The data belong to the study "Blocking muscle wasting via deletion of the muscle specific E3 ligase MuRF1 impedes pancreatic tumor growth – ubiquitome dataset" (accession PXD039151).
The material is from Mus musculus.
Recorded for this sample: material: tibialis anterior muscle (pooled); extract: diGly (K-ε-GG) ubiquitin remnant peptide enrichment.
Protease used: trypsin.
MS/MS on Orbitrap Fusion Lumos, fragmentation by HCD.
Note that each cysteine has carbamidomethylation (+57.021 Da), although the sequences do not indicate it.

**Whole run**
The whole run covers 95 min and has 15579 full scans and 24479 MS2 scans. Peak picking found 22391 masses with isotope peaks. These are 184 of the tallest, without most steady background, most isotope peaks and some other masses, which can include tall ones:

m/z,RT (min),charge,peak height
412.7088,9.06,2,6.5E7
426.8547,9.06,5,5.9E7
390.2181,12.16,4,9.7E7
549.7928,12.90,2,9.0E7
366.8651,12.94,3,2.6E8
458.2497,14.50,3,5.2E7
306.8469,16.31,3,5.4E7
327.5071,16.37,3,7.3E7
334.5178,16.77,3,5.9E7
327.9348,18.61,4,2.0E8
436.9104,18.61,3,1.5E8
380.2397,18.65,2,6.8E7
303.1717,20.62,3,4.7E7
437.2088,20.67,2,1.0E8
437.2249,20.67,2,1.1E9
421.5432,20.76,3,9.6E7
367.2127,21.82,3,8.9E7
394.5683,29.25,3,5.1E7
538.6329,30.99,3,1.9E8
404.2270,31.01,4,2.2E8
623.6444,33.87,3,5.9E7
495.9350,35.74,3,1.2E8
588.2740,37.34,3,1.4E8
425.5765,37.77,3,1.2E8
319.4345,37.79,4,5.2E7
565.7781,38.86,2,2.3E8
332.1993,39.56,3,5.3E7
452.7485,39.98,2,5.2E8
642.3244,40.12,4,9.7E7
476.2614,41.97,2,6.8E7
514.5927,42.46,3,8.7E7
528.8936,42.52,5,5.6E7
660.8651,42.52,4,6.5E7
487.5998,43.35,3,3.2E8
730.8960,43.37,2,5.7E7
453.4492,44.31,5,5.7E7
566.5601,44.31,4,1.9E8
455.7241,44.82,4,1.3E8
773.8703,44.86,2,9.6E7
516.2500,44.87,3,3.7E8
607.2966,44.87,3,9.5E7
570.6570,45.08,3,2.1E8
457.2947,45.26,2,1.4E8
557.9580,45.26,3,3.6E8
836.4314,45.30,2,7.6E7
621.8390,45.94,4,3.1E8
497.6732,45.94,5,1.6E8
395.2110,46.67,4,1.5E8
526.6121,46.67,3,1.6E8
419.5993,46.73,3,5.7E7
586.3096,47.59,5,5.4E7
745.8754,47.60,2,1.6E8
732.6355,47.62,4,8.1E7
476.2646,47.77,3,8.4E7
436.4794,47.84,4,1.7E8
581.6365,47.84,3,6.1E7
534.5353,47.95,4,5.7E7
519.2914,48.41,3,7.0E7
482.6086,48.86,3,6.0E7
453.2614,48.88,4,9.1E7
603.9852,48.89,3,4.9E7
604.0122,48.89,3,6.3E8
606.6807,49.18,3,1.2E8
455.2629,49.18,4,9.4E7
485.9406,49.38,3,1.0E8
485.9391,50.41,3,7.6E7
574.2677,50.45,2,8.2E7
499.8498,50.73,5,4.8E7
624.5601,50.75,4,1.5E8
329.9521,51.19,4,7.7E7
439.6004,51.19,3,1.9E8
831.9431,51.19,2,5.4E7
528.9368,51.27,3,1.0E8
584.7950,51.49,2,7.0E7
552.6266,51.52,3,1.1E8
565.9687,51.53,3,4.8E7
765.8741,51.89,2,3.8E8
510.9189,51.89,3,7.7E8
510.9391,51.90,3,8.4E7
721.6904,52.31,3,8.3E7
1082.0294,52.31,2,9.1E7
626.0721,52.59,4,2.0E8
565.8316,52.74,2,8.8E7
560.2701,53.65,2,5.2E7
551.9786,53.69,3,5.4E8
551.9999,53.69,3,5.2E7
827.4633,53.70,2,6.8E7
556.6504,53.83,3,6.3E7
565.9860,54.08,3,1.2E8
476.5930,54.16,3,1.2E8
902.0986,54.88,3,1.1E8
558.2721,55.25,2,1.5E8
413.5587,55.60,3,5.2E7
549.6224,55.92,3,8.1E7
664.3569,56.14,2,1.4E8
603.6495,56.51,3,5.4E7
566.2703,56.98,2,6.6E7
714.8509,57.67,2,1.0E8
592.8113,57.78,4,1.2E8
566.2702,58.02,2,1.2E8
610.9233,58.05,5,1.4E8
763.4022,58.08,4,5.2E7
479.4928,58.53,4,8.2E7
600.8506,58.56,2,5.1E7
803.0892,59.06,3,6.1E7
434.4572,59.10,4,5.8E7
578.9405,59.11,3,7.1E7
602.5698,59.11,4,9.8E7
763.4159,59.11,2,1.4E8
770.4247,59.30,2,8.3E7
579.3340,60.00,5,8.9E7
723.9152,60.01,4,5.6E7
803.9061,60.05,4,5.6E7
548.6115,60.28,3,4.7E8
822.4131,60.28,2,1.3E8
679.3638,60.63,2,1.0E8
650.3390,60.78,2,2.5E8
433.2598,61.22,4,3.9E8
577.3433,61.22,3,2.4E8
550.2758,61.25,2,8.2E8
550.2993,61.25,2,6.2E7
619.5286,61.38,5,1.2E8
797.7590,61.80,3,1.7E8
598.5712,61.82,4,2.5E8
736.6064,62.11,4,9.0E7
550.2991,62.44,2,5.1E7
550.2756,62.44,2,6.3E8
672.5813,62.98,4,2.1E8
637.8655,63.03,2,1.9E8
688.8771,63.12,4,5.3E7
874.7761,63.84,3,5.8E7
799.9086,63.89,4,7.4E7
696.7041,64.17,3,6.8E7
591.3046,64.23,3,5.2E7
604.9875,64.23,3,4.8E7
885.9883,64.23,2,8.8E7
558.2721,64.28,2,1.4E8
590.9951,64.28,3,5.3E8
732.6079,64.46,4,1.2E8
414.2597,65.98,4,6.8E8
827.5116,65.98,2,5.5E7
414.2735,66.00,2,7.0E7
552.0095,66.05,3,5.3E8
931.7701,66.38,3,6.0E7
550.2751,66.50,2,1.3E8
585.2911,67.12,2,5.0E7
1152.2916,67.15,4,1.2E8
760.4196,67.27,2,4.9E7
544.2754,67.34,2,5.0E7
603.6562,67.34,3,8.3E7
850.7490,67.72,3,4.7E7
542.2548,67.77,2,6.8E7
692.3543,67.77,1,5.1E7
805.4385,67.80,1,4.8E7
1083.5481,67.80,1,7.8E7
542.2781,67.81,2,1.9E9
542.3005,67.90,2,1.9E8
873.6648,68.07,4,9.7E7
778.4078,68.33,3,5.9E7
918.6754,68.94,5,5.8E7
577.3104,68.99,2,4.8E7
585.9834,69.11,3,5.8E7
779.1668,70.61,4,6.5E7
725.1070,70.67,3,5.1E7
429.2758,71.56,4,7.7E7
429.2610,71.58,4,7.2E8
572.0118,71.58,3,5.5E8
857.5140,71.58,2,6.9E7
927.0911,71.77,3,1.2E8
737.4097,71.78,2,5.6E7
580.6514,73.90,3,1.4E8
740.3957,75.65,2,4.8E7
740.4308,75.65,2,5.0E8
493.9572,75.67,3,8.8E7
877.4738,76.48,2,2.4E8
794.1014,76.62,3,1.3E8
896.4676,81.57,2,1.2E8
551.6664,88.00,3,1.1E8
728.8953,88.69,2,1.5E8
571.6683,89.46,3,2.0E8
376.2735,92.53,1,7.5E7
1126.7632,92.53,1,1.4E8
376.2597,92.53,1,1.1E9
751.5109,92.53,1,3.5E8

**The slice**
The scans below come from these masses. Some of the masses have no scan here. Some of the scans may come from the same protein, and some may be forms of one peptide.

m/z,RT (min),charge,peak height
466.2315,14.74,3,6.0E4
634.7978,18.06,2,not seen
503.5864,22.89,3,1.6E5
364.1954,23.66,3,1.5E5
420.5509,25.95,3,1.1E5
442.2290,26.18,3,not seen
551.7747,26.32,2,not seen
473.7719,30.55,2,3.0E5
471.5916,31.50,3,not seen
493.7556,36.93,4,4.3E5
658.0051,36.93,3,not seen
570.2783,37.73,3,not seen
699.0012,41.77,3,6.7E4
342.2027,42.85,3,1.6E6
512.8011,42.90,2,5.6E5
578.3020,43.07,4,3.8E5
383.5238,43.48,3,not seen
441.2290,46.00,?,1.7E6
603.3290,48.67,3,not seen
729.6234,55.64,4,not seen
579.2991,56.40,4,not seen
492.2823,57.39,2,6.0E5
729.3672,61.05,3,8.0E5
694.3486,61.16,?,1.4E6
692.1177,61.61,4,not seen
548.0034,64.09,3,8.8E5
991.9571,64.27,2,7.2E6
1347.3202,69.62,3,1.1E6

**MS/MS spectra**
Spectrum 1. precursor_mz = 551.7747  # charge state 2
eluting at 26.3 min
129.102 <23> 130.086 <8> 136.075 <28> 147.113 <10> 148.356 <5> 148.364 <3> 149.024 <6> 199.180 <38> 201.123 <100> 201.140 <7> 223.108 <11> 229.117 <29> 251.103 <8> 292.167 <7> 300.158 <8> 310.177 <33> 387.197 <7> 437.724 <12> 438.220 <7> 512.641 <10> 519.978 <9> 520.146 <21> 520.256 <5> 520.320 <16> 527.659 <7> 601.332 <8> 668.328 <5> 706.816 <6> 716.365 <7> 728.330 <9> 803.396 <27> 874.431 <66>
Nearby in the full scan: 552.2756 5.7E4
Peptide call: DIASDYKYK [0.99]
From: Nebulin (Neb, A0A571BF58)
Matched peaks: 129.10 (y1-18), 130.09 (y1-17), 136.08 (imm. Y), 147.11 (y1), 201.12 (a2), 229.12 (b2), 292.17 (y2-18), 300.16 (b3), 310.18 (y2), 437.72 (y7^2), 601.33 (y4), 716.37 (y5), 803.40 (y6), 874.43 (y7)

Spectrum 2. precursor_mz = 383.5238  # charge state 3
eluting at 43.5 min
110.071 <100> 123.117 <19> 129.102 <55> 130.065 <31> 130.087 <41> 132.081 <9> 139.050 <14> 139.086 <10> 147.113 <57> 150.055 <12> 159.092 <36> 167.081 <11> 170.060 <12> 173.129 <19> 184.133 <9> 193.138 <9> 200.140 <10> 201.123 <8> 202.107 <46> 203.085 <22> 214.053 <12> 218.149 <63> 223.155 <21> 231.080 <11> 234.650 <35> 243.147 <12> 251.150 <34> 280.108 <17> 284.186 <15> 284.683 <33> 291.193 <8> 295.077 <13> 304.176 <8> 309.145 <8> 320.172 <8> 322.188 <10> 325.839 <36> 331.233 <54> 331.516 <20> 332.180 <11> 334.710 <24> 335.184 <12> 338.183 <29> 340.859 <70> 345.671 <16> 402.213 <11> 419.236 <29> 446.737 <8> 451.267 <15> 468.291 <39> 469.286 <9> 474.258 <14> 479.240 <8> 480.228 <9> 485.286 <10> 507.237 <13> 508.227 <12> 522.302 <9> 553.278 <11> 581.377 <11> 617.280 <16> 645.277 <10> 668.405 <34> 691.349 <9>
Peptide call: M(ox)M(ox)WSLHIAK [0.99]
From: Nebulin (Neb, A0A571BF58)
Matched peaks: 110.07 (imm. H), 129.10 (y1-18), 130.09 (y1-17), 147.11 (y1), 159.09 (imm. W), 200.14 (y2-18), 201.12 (y2-17), 218.15 (y2), 223.16 (LH-28 internal), 231.08 (b2-64), 234.65 (y4^2), 251.15 (LH internal), 291.19 (y5^2), 295.08 (b2), 320.17 (SLH-18 internal), 322.19 (HIA internal), 331.23 (y3), 334.71 (y6^2), 338.18 (SLH internal), 419.24 (y7-17^2), 451.27 (y4-17), 468.29 (y4), 581.38 (y5), 668.41 (y6)

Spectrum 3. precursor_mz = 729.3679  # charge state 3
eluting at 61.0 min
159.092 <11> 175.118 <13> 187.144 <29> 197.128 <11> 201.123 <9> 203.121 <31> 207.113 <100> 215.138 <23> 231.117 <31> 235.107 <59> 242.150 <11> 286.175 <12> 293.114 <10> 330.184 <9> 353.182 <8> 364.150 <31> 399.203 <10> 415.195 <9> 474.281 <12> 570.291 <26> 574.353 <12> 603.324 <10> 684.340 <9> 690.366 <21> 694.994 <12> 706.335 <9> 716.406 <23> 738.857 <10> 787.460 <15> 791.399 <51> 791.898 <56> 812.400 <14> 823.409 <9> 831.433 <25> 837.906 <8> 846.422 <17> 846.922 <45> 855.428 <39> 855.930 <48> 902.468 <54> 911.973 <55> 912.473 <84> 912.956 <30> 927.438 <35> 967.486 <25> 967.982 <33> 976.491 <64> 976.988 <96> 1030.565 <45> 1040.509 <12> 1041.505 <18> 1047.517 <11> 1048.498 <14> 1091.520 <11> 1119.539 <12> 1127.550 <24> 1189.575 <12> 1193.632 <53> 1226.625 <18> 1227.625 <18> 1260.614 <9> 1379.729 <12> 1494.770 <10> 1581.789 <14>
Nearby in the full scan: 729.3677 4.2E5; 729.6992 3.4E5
Peptide call: AYELQSDSVYKADLEWLR [0.90]
From: Nebulin (Neb, A0A571BF58)
Matched peaks: 159.09 (imm. W), 175.12 (y1), 207.11 (a2), 235.11 (b2), 242.15 (LQ internal), 293.11 (YE internal), 364.15 (b3), 474.28 (y3), 603.32 (y4), 690.37 (y11^2), 716.41 (y5), 791.40 (y13^2), 791.90 (y13^2 iso1), 831.43 (y6), 846.42 (y14-18^2), 846.92 (y14-17^2), 855.43 (y14^2), 855.93 (y14^2 iso1), 902.47 (y7), 911.97 (y15^2), 912.47 (y15^2 iso1), 967.49 (y16-18^2), 967.98 (y16-17^2), 976.49 (y16^2), 976.99 (y16^2 iso1), 1030.57 (y8), 1193.63 (y9), 1379.73 (y11), 1494.77 (y12), 1581.79 (y13)

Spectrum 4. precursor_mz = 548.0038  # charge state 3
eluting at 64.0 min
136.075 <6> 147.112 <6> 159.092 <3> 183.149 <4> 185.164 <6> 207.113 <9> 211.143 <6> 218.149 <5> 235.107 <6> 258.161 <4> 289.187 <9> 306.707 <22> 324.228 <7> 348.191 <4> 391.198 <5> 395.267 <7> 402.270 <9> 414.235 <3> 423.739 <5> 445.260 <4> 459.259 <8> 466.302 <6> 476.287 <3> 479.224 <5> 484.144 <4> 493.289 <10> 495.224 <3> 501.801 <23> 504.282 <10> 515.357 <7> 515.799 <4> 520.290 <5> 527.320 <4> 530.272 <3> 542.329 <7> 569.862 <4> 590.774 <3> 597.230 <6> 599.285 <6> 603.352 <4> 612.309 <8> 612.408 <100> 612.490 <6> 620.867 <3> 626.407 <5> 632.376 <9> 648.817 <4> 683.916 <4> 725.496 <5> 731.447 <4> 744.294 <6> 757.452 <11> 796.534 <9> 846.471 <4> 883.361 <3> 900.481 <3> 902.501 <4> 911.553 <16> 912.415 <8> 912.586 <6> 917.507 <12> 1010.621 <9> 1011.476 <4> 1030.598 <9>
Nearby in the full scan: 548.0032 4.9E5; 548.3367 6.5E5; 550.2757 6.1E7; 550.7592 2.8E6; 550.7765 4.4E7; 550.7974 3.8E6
Peptide call: KFDIKVDAIPLLAAK [0.99]
From: Nebulin (Neb, A0A571BF58)
Matched peaks: 147.11 (y1), 183.15 (IP-28 internal), 211.14 (IP internal), 218.15 (y2), 258.16 (b2-18), 289.19 (y3), 306.71 (y6^2), 324.23 (IPL internal), 391.20 (b3), 395.27 (AIPL internal), 402.27 (y4), 414.24 (KVDA internal), 423.74 (b7^2), 459.26 (b8^2), 466.30 (PLLAA internal), 476.29 (a4), 504.28 (b4), 515.36 (y5), 515.80 (b9^2), 542.33 (p-17^3), 569.86 (y11^2), 612.41 (y6), 620.87 (b11^2), 626.41 (y12^2), 632.38 (b5), 683.92 (y13^2), 725.50 (y7), 731.45 (b6), 757.45 (y14^2), 796.53 (y8), 846.47 (b7), 900.48 (b8-17), 911.55 (y9), 917.51 (b8), 1010.62 (y10), 1030.60 (b9)

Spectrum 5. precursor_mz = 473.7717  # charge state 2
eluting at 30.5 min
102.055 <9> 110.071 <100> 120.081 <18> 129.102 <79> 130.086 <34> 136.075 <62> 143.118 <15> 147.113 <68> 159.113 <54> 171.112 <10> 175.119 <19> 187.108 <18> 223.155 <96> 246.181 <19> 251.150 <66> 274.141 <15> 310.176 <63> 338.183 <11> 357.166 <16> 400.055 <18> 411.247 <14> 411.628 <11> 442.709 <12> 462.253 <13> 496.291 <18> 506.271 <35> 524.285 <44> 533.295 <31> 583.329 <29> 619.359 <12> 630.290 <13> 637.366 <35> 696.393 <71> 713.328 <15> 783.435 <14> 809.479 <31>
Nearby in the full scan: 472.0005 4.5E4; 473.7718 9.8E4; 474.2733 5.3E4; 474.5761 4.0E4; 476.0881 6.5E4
Peptide call: HISSVLYK [0.99]
From: a variant or close relative of Nebulin (Neb, A0A571BF58)
Matched peaks: 110.07 (imm. H), 129.10 (y1-18), 130.09 (y1-17), 136.08 (imm. Y), 147.11 (y1), 159.11 (SV-28 internal), 187.11 (SV internal), 223.16 (a2), 251.15 (b2), 274.14 (SSV internal), 310.18 (y2), 338.18 (b3), 496.29 (a5), 506.27 (b5-18), 524.29 (b5), 619.36 (b6-18), 637.37 (b6), 696.39 (y6), 809.48 (y7)

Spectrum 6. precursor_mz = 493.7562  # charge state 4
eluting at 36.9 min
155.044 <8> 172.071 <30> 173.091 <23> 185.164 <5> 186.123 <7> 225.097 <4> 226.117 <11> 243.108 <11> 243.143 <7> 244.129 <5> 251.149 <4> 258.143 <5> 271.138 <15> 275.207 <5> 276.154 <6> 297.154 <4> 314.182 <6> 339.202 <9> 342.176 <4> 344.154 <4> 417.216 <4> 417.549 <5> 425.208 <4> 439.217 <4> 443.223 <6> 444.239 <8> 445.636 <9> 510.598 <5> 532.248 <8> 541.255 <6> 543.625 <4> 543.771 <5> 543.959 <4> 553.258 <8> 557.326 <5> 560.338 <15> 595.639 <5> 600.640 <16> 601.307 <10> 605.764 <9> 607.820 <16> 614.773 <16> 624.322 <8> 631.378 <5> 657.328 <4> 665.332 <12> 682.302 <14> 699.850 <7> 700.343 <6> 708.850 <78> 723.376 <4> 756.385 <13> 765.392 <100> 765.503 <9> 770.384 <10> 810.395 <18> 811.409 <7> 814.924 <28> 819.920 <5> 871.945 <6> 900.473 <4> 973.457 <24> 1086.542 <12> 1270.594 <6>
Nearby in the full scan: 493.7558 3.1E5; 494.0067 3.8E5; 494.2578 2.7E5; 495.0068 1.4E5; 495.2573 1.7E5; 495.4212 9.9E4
Peptide call: TAGNVLSDKLYKENYEK [0.99]
From: Nebulin (Neb, A0A571BF58)
Matched peaks: 172.07 (GN internal), 173.09 (b2), 243.11 (AGN internal), 244.13 (DK internal), 258.14 (y2-18), 271.14 (GNV internal), 276.15 (y2), 342.18 (AGNV internal), 344.15 (b4), 425.21 (b5-18), 439.22 (y3), 443.22 (b5), 510.60 (y12^3), 543.63 (y13^3), 543.77 (y8^2), 543.96 (y13^3 iso1), 553.26 (y4), 600.64 (y15^3), 607.82 (y9^2), 624.32 (y16^3), 665.33 (y10^2), 682.30 (y5), 699.85 (y11-18^2), 700.34 (y11-17^2), 708.85 (y11^2), 756.39 (y12-18^2), 765.39 (y12^2), 810.40 (y6), 814.92 (y13^2), 871.95 (y14^2), 973.46 (y7), 1086.54 (y8)

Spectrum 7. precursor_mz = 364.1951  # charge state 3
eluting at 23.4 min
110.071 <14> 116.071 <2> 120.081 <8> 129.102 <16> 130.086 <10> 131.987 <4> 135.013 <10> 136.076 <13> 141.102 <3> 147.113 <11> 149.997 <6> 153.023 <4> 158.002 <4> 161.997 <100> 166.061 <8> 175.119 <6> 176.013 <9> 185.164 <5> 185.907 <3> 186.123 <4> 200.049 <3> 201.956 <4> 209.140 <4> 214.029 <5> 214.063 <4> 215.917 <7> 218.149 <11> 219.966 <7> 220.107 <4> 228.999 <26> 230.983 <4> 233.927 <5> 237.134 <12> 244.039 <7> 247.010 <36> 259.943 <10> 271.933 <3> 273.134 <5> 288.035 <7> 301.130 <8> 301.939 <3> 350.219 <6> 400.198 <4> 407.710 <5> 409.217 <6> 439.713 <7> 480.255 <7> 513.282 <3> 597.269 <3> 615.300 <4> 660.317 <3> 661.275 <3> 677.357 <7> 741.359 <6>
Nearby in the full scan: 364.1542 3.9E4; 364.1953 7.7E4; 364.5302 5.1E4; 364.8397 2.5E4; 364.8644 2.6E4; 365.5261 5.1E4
Peptide call: LVHYM(ox)NVAK [0.99]
From: Nebulin (Neb, A0A571BF58)
Matched peaks: 110.07 (imm. H), 129.10 (y1-18), 130.09 (y1-17), 136.08 (imm. Y), 147.11 (y1), 185.16 (a2), 218.15 (y2), 350.22 (b3), 407.71 (y7-64^2), 439.71 (y7^2), 513.28 (b4), 660.32 (b5), 677.36 (y6-64), 741.36 (y6)

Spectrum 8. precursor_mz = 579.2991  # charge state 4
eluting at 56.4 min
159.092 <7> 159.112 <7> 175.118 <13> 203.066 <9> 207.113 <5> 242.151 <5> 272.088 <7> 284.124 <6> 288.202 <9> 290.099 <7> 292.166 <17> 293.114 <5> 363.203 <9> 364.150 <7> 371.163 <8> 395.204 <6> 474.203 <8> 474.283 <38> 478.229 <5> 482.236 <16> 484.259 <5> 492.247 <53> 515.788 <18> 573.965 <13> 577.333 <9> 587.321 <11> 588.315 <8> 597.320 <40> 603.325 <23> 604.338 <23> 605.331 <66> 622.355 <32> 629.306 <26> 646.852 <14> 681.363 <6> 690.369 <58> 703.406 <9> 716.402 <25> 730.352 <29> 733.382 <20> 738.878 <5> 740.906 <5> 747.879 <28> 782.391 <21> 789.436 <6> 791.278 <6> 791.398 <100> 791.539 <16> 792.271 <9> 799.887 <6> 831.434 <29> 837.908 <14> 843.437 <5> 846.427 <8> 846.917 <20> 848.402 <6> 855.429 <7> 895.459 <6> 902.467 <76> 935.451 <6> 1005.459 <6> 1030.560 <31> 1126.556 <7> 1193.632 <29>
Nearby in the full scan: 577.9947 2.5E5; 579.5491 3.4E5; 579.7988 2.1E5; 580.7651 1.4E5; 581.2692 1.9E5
Compared with scan 3, this peptide measures about 128.09 Da heavier. Shared peaks include scan 3's y5, y6, y7, y8, y9, y11^2, y13^2 and y14^2. Shifted by that mass: scan 3's b2 to 363.20 (b3 here), b3 to 492.25 (b4 here).
Peptide call: KAYELQSDSVYKADLEWLR [0.99]
From: Nebulin (Neb, A0A571BF58)
Matched peaks: 159.09 (imm. W), 175.12 (y1), 203.07 (SD internal), 242.15 (LQ internal), 272.09 (SDS-18 internal), 288.20 (y2), 290.10 (SDS internal), 292.17 (YK internal), 293.11 (YE internal), 363.20 (b3), 364.15 (AYE internal), 474.28 (y3), 478.23 (YKAD internal), 492.25 (b4), 515.79 (y8^2), 577.33 (a5), 587.32 (b5-18), 588.32 (y9-18^2), 597.32 (y9^2), 603.33 (y4), 605.33 (b5), 646.85 (y10^2), 681.36 (y11-18^2), 690.37 (y11^2), 716.40 (y5), 733.38 (b6), 738.88 (y12-18^2), 747.88 (y12^2), 782.39 (y13-18^2), 791.40 (y13^2), 799.89 (b14^2), 831.43 (y6), 846.43 (y14-18^2), 846.92 (y14-17^2), 855.43 (y14^2), 902.47 (y7), 935.45 (b8), 1005.46 (b9-17), 1030.56 (y8), 1193.63 (y9)

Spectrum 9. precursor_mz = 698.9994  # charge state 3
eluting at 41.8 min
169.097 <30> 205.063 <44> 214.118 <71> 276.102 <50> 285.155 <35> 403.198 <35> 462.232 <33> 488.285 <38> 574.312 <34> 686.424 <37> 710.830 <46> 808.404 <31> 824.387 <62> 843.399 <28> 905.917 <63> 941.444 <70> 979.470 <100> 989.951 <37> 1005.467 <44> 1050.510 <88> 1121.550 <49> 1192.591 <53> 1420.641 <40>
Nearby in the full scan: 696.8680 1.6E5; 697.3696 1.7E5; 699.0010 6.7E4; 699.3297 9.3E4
Peptide call: VNAYNLSDNVYKHDWEK [0.90]
From: Nebulin (Neb, A0A571BF58)
Matched peaks: 214.12 (b2), 285.16 (b3), 462.23 (y3), 710.83 (y11^2), 824.39 (y13^2), 905.92 (y14^2), 941.44 (y15^2), 989.95 (y16-17^2), 1005.47 (y7), 1420.64 (y11)

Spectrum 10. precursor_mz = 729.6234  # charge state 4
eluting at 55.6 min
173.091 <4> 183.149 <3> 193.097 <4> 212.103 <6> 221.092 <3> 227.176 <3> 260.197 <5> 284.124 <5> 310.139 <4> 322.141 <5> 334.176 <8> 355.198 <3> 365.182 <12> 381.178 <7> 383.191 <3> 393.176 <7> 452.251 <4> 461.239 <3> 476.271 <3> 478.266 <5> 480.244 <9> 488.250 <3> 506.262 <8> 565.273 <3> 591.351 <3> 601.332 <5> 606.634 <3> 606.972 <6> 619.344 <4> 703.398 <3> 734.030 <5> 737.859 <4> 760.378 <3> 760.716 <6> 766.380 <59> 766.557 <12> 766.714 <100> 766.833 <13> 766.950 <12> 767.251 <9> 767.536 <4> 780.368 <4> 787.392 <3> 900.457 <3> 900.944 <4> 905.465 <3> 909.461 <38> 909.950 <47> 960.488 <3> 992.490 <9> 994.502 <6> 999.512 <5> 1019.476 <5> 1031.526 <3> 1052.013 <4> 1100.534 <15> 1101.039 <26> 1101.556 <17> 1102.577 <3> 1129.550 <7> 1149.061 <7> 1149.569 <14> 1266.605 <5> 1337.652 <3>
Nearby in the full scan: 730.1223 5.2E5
Peptide call: ATGYILPPDAVPFVHAHHSSDVQSELK [0.99]
From: Nebulin (Neb, A0A571BF58)
Matched peaks: 173.09 (b2), 212.10 (b3-18), 260.20 (y2), 284.12 (PDA internal), 310.14 (PPD internal), 322.14 (TGY internal), 334.18 (GYI internal), 365.18 (a4), 381.18 (PPDA internal), 383.19 (PDAV internal), 393.18 (b4), 476.27 (y4), 478.27 (a5), 480.24 (PPDAV internal), 488.25 (b5-18), 506.26 (b5), 565.27 (y10^2), 591.35 (a6), 601.33 (b6-18), 606.63 (y16^3), 619.34 (b6), 703.40 (y6), 734.03 (y20^3), 737.86 (y13^2), 766.38 (y21^3), 766.71 (y21^3 iso1), 787.39 (y14^2), 900.46 (y16-18^2), 900.94 (y16-17^2), 905.47 (y8), 909.46 (y16^2), 992.49 (y9), 994.50 (y18^2), 999.51 (b10), 1052.01 (y19^2), 1100.53 (y20^2), 1101.04 (y20^2 iso1), 1129.55 (y10), 1149.06 (y21^2), 1149.57 (y21^2 iso1), 1266.61 (y11), 1337.65 (y12)

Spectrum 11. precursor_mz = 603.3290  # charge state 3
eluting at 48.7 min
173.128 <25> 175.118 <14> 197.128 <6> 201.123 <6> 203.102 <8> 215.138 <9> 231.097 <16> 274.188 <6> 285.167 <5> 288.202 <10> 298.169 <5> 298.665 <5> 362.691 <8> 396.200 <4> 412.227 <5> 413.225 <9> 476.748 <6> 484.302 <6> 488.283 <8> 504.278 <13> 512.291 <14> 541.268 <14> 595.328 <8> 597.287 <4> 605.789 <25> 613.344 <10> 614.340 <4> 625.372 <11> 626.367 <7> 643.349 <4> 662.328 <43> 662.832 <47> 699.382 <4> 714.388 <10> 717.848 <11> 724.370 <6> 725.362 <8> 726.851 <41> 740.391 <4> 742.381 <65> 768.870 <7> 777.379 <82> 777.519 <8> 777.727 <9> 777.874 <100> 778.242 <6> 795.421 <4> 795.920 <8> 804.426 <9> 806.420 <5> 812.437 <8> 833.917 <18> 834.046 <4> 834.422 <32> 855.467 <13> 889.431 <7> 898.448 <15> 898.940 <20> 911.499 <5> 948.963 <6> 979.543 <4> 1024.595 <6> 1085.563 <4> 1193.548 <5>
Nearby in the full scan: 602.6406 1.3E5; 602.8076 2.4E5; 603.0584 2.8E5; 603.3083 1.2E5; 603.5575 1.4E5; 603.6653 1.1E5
Peptide call: SLQDDPKLVWSIHAAK [0.90]
From: Nebulin (Neb, A0A571BF58)
Matched peaks: 173.13 (a2), 201.12 (b2), 504.28 (y9-17^2), 625.37 (y11^2), 626.37 (y6), 740.39 (y13^2), 795.42 (y7-17), 795.92 (b14^2), 804.43 (y14^2), 812.44 (y7), 911.50 (y8), 1024.60 (y9)
Another precursor seems to contribute: QRQVTEITEIEEEYEISRR, charge 4, m/z 602.81; its peaks: 175.12 (y1), 285.17 (b2), 413.23 (b3), 512.29 (b4), 742.38 (b6), 855.47 (b7)

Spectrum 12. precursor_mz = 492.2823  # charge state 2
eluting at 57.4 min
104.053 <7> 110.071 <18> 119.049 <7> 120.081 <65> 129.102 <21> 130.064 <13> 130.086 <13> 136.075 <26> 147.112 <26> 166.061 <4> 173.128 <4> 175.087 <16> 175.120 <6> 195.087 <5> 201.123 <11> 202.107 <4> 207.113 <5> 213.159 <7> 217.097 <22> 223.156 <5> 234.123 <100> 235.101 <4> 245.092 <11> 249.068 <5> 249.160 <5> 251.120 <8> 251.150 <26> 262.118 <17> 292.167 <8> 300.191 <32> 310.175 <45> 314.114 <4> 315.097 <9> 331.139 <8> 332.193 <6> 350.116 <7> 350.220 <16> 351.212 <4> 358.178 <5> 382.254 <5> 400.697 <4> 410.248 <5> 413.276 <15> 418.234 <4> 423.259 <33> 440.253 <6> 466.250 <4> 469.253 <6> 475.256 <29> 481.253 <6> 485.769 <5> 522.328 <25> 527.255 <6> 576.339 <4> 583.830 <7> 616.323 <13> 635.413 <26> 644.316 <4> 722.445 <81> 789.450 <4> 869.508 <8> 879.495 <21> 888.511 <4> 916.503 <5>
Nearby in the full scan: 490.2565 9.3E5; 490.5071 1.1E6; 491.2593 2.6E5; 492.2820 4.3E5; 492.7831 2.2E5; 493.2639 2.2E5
Peptide call: NFSLVLYK [0.99]
From: a variant or close relative of Nebulin (Neb, A0A571BF58)
Matched peaks: 120.08 (imm. F), 129.10 (y1-18), 130.09 (y1-17), 136.08 (imm. Y), 147.11 (y1), 173.13 (SL-28 internal), 201.12 (SL internal), 213.16 (LV internal), 234.12 (a2), 245.09 (b2-17), 262.12 (b2), 292.17 (y2-18), 300.19 (SLV internal), 310.18 (y2), 331.14 (b3-18), 413.28 (SLVL internal), 423.26 (y3), 522.33 (y4), 635.41 (y5), 722.45 (y6), 869.51 (y7)

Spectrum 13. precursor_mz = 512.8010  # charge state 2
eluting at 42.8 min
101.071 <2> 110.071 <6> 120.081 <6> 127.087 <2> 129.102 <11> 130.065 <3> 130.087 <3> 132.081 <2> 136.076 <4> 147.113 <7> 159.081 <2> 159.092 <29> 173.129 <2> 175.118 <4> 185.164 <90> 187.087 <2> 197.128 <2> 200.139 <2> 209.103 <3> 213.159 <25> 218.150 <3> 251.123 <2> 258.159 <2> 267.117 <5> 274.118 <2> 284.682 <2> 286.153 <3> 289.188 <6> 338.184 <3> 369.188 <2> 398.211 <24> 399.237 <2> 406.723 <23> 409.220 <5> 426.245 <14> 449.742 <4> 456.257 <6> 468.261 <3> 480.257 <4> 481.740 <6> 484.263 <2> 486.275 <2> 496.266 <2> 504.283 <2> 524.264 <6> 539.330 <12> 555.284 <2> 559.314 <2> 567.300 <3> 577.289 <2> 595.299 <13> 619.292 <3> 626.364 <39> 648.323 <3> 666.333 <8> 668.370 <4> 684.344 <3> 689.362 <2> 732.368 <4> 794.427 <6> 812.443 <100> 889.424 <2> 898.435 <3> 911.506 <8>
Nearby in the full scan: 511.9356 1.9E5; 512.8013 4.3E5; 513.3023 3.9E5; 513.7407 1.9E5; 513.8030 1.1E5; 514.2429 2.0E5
Compared with scan 11, this peptide measures about 783.38 Da lighter. The peaks in common include that scan's y6, y7 and y8.
Peptide call: LVWSIHAAK [0.99]
From: Nebulin (Neb, A0A571BF58)
Matched peaks: 110.07 (imm. H), 129.10 (y1-18), 130.09 (y1-17), 147.11 (y1), 159.09 (imm. W), 185.16 (a2), 200.14 (y2-18), 209.10 (HA internal), 213.16 (b2), 218.15 (y2), 258.16 (VW-28 internal), 274.12 (WS internal), 286.15 (VW internal), 289.19 (y3), 338.18 (SIH internal), 398.21 (y7-17^2), 399.24 (b3), 406.72 (y7^2), 409.22 (y4-17), 426.25 (y4), 456.26 (y8^2), 468.26 (b4-18), 486.28 (b4), 504.28 (p-17^2), 524.26 (WSIH internal), 539.33 (y5), 626.36 (y6), 794.43 (y7-18), 812.44 (y7), 911.51 (y8)

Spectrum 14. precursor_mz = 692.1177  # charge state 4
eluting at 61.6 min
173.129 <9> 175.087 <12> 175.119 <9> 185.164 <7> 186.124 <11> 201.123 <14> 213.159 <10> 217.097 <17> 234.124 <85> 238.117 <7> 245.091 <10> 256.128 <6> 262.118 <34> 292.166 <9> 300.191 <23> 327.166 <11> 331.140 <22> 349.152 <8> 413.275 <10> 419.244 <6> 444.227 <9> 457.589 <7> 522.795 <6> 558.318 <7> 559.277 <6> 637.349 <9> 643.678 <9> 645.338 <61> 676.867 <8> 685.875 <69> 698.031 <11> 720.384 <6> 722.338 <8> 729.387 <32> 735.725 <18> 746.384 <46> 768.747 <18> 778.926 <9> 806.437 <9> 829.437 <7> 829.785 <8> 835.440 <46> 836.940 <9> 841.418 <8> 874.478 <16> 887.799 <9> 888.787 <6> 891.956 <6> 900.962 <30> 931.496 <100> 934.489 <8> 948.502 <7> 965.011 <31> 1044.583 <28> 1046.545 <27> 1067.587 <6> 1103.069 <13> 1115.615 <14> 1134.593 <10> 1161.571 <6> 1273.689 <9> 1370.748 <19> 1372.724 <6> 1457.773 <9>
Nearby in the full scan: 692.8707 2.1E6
Peptide call: NFSLVLYKEDVSPGTAIGKTPEMLR [0.99]
From: a variant or close relative of Nebulin (Neb, A0A571BF58)
Matched peaks: 173.13 (SL-28 internal), 175.12 (y1), 185.16 (LV-28 internal), 186.12 (GK internal), 201.12 (SL internal), 213.16 (LV internal), 234.12 (a2), 238.12 (PGT-18 internal), 245.09 (b2-17), 256.13 (PGT internal), 262.12 (b2), 292.17 (y7^3), 300.19 (SLV internal), 327.17 (PGTA internal), 331.14 (b3-18), 349.15 (b3), 413.28 (SLVL internal), 419.24 (y3), 444.23 (b4-18), 457.59 (y13^3), 522.80 (y9^2), 558.32 (y10^2), 637.35 (y12^2), 643.68 (y18^3), 645.34 (y5), 676.87 (y13-18^2), 685.88 (y13^2), 698.03 (y19^3), 720.38 (y14-18^2), 729.39 (y14^2), 735.73 (y20^3), 746.38 (y6), 768.75 (y21^3), 778.93 (y15^2), 806.44 (y22^3), 835.44 (y23^3), 874.48 (y7), 891.96 (y17-18^2), 900.96 (y17^2), 931.50 (y8), 948.50 (b8-17), 965.01 (y18^2), 1044.58 (y9), 1046.55 (y19^2), 1103.07 (y20^2), 1115.62 (y10), 1273.69 (y12), 1370.75 (y13), 1457.77 (y14)

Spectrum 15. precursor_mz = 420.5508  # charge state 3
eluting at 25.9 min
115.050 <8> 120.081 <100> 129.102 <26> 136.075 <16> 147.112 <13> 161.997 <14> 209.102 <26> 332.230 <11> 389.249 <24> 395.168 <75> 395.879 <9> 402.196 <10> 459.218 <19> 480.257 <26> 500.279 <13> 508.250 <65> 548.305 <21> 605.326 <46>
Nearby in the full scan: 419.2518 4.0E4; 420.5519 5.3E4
Peptide call: HAADIFSEK(gg)K [0.98]
From: Nebulin (Neb, A0A571BF58)
Matched peaks: 120.08 (imm. F), 129.10 (y1-18), 147.11 (y1), 209.10 (b2), 389.25 (y2), 395.17 (b4), 459.22 (SEK(gg) internal), 480.26 (a5), 500.28 (y3-18), 508.25 (b5), 605.33 (y4)

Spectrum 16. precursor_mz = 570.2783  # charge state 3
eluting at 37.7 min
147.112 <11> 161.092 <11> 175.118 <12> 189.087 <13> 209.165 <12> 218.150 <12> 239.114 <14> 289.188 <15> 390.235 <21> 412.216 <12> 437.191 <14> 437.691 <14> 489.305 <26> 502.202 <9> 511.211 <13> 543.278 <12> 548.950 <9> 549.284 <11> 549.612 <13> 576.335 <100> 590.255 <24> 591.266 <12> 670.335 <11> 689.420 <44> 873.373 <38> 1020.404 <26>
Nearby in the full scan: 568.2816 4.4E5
Peptide call: TSYHTPADM(ox)LSVTAAK [0.99]
From: Nebulin (Neb, A0A571BF58)
Matched peaks: 147.11 (y1), 161.09 (a2), 189.09 (b2), 218.15 (y2), 239.11 (HT internal), 289.19 (y3), 390.24 (y4), 437.19 (b8^2), 437.69 (b8^2 iso1), 489.31 (y5), 548.95 (p-64^3), 549.28 (p-64^3 iso1), 576.34 (y6), 590.26 (b5), 670.34 (y13-18^2), 689.42 (y7), 873.37 (b8), 1020.40 (b9)

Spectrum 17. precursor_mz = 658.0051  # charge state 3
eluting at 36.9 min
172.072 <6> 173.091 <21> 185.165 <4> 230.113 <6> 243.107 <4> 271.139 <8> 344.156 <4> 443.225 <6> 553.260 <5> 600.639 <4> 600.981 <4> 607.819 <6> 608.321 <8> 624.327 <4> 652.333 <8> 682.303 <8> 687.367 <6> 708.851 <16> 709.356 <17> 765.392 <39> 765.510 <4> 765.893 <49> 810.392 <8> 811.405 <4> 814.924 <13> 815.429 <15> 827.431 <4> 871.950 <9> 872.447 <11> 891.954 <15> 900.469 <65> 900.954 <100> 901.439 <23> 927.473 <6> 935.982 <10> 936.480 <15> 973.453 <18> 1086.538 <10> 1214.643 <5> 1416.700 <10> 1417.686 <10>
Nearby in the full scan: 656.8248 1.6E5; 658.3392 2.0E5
The same neutral mass as scan 6, at another charge and at about the same time. The peaks in common include that scan's y7, y8, y9^2, y11^2, y12^2, y13^2, y14^2 and y15^3.
Peptide call: TAGNVLSDKLYKENYEK [0.99]
From: Nebulin (Neb, A0A571BF58)
Matched peaks: 172.07 (GN internal), 173.09 (b2), 230.11 (b3), 243.11 (AGN internal), 271.14 (GNV internal), 344.16 (b4), 443.23 (b5), 553.26 (y4), 600.64 (y15^3), 607.82 (y9^2), 608.32 (y9^2 iso1), 652.33 (p-17^3), 682.30 (y5), 708.85 (y11^2), 709.36 (y11^2 iso1), 765.39 (y12^2), 765.89 (y12^2 iso1), 810.39 (y6), 814.92 (y13^2), 815.43 (y13^2 iso1), 871.95 (y14^2), 872.45 (y14^2 iso1), 891.95 (y15-17^2), 900.47 (y15^2), 927.47 (y16-17^2), 935.98 (y16^2), 936.48 (y16^2 iso1), 973.45 (y7), 1086.54 (y8), 1214.64 (y9), 1416.70 (y11)

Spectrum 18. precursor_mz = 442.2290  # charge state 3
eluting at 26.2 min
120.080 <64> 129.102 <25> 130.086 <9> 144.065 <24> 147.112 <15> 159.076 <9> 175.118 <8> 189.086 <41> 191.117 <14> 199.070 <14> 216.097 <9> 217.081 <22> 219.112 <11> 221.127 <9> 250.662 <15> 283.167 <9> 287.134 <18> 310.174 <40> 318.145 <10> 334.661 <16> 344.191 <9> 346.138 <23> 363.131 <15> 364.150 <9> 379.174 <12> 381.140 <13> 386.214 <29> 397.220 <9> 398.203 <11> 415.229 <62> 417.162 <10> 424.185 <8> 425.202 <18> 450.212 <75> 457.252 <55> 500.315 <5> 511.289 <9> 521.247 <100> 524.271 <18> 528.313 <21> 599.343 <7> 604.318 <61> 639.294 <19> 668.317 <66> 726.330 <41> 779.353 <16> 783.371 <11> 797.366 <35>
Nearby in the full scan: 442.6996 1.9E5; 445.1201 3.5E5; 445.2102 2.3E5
Peptide call: KSQAIASDVDYK [0.99]
From: Nebulin (Neb, A0A571BF58)
Matched peaks: 129.10 (y1-18), 130.09 (y1-17), 147.11 (y1), 287.13 (SQA internal), 310.17 (y2), 344.19 (b3), 397.22 (b4-18), 398.20 (b4-17), 415.23 (b4), 417.16 (SDVD internal), 425.20 (y3), 500.32 (a5), 511.29 (b5-17), 524.27 (y4), 528.31 (b5), 599.34 (b6), 639.29 (y5), 726.33 (y6), 779.35 (y7-18), 797.37 (y7)
Another precursor seems to contribute: DTFAAM(ox)GR, charge 2, m/z 442.70; its peaks: 175.12 (y1), 217.08 (b2), 364.15 (b3), 379.17 (y3), 450.21 (y4), 521.25 (y5), 668.32 (y6)

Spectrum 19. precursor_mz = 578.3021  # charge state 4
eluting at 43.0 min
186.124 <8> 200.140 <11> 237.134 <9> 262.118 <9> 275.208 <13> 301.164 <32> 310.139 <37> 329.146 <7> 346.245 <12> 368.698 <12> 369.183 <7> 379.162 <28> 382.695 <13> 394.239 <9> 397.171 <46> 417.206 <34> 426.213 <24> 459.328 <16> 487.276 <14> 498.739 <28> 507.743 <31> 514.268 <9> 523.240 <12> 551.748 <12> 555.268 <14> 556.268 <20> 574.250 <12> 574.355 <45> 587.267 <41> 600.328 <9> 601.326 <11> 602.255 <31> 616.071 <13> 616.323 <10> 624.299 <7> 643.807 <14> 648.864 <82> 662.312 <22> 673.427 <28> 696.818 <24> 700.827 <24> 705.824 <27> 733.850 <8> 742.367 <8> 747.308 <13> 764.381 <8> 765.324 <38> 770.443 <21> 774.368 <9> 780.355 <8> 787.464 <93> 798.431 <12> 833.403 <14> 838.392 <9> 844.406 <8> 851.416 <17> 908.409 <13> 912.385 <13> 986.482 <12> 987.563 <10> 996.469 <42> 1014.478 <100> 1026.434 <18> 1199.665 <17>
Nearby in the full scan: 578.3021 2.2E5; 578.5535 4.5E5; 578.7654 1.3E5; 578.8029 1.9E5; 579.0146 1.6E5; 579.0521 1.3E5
Peptide call: HVLHNYSYPPDSINVDLAKK [0.99]
From: Nebulin (Neb, A0A571BF58)
Matched peaks: 200.14 (AK internal), 237.13 (b2), 275.21 (y2), 301.16 (b5^2), 310.14 (PPD internal), 329.15 (NVD internal), 346.25 (y3), 382.70 (b6^2), 394.24 (y7^2), 397.17 (PPDS internal), 417.21 (b7-18^2), 426.21 (b7^2), 459.33 (y4), 487.28 (b4), 498.74 (b8-18^2), 507.74 (b8^2), 556.27 (b9^2), 574.36 (y5), 600.33 (y11^2), 601.33 (b5), 624.30 (PPDSIN internal), 648.86 (y12^2), 662.31 (b11^2), 673.43 (y6), 696.82 (b12-18^2), 705.82 (b12^2), 764.38 (b6), 770.44 (y7-17), 787.46 (y7), 833.40 (b7-18), 851.42 (b7), 986.48 (a8), 996.47 (b8-18), 1014.48 (b8), 1199.67 (y11)

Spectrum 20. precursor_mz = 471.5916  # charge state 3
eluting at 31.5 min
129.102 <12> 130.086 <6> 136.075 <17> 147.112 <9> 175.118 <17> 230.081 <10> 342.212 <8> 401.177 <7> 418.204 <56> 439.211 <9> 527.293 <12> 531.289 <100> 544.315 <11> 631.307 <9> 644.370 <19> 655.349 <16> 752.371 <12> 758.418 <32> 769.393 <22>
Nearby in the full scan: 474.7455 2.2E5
Peptide call: VK(gg)NAQNLLNER [0.99]
From: Nebulin (Neb, A0A571BF58)
Matched peaks: 175.12 (y1), 342.21 (b2), 401.18 (y3-17), 418.20 (y3), 527.29 (b4), 531.29 (y4), 644.37 (y5), 655.35 (b5), 752.37 (b6-17), 758.42 (y6), 769.39 (b6)

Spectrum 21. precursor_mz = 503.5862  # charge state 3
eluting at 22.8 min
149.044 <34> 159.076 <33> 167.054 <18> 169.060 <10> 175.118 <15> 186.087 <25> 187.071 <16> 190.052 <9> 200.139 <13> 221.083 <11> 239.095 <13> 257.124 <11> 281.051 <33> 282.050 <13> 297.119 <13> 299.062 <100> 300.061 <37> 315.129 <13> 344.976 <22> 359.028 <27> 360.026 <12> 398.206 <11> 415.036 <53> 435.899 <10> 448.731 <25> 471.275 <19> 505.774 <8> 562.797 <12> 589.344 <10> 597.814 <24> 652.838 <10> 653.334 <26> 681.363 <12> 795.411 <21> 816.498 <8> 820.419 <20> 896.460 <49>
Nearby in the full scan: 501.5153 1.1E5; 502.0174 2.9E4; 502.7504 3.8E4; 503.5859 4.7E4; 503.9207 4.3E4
Peptide call: DAQANITNTNYKR [0.99]
From: Nebulin (Neb, A0A571BF58)
Matched peaks: 159.08 (a2), 169.06 (b2-18), 175.12 (y1), 187.07 (b2), 297.12 (b3-18), 315.13 (b3), 398.21 (y6^2), 448.73 (y7^2), 597.81 (y10^2), 652.84 (y11-18^2), 653.33 (y11-17^2), 681.36 (y5), 795.41 (y6), 896.46 (y7)

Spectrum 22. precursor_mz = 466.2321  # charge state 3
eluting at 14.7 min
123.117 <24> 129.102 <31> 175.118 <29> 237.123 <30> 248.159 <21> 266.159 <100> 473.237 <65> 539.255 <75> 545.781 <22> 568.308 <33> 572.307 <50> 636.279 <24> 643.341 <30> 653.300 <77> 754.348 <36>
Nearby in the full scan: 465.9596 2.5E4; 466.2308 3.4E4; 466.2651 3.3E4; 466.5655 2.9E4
Peptide call: KSQEVATNSNYR [0.99]
From: Nebulin (Neb, A0A571BF58)
Matched peaks: 175.12 (y1), 237.12 (b4^2), 473.24 (b4), 539.26 (y4), 572.31 (b5), 636.28 (y5-17), 643.34 (b6), 653.30 (y5), 754.35 (y6)

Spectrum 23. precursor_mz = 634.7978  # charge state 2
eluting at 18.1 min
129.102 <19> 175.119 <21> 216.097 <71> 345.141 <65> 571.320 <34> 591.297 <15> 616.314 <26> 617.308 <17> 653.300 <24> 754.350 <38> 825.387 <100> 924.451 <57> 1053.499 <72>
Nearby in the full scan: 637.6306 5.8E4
Relative to scan 22, this peptide measures about 128.09 Da lighter. Recurring here: scan 22's y1, y5 and y6. Shifted by that mass: scan 22's b4 to 345.14 (b3 here).
Peptide call: SQEVATNSNYR [0.99]
From: Nebulin (Neb, A0A571BF58)
Matched peaks: 175.12 (y1), 216.10 (b2), 345.14 (b3), 653.30 (y5), 754.35 (y6), 825.39 (y7), 924.45 (y8), 1053.50 (y9)

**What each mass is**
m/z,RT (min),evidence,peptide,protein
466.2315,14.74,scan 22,KSQEVATNSNYR,Neb
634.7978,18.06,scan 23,SQEVATNSNYR,Neb
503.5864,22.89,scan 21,DAQANITNTNYKR,Neb
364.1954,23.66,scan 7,LVHYM(ox)NVAK,Neb
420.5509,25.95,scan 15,HAADIFSEK(gg)K,Neb
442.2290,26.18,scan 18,KSQAIASDVDYK,Neb
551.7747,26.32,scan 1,DIASDYKYK,Neb
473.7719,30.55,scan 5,HISSVLYK,a variant or close relative of Neb
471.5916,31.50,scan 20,VK(gg)NAQNLLNER,Neb
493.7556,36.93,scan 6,TAGNVLSDKLYKENYEK,Neb
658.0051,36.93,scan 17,TAGNVLSDKLYKENYEK,Neb
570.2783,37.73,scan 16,TSYHTPADM(ox)LSVTAAK,Neb
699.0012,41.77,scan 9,VNAYNLSDNVYKHDWEK,Neb
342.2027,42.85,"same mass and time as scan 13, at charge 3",LVWSIHAAK,Neb
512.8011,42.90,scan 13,LVWSIHAAK,Neb
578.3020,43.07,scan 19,HVLHNYSYPPDSINVDLAKK,Neb
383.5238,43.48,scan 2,M(ox)M(ox)WSLHIAK,Neb
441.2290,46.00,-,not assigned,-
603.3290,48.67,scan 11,SLQDDPKLVWSIHAAK,Neb
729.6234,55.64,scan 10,ATGYILPPDAVPFVHAHHSSDVQSELK,Neb
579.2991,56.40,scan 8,KAYELQSDSVYKADLEWLR,Neb
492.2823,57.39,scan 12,NFSLVLYK,a variant or close relative of Neb
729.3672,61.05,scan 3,AYELQSDSVYKADLEWLR,Neb
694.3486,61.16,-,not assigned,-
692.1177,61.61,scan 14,NFSLVLYKEDVSPGTAIGKTPEMLR,a variant or close relative of Neb
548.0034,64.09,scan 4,KFDIKVDAIPLLAAK,Neb
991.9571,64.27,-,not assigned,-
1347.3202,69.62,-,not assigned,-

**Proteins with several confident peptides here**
- Scans 1, 2, 3, 4, 5, 6, 7, 8, 9, 10, 11, 12, 13, 14, 15, 16, 17, 18, 19, 20, 21, 22 and 23: 22 peptides of Nebulin (Neb, A0A571BF58) or of its close relatives.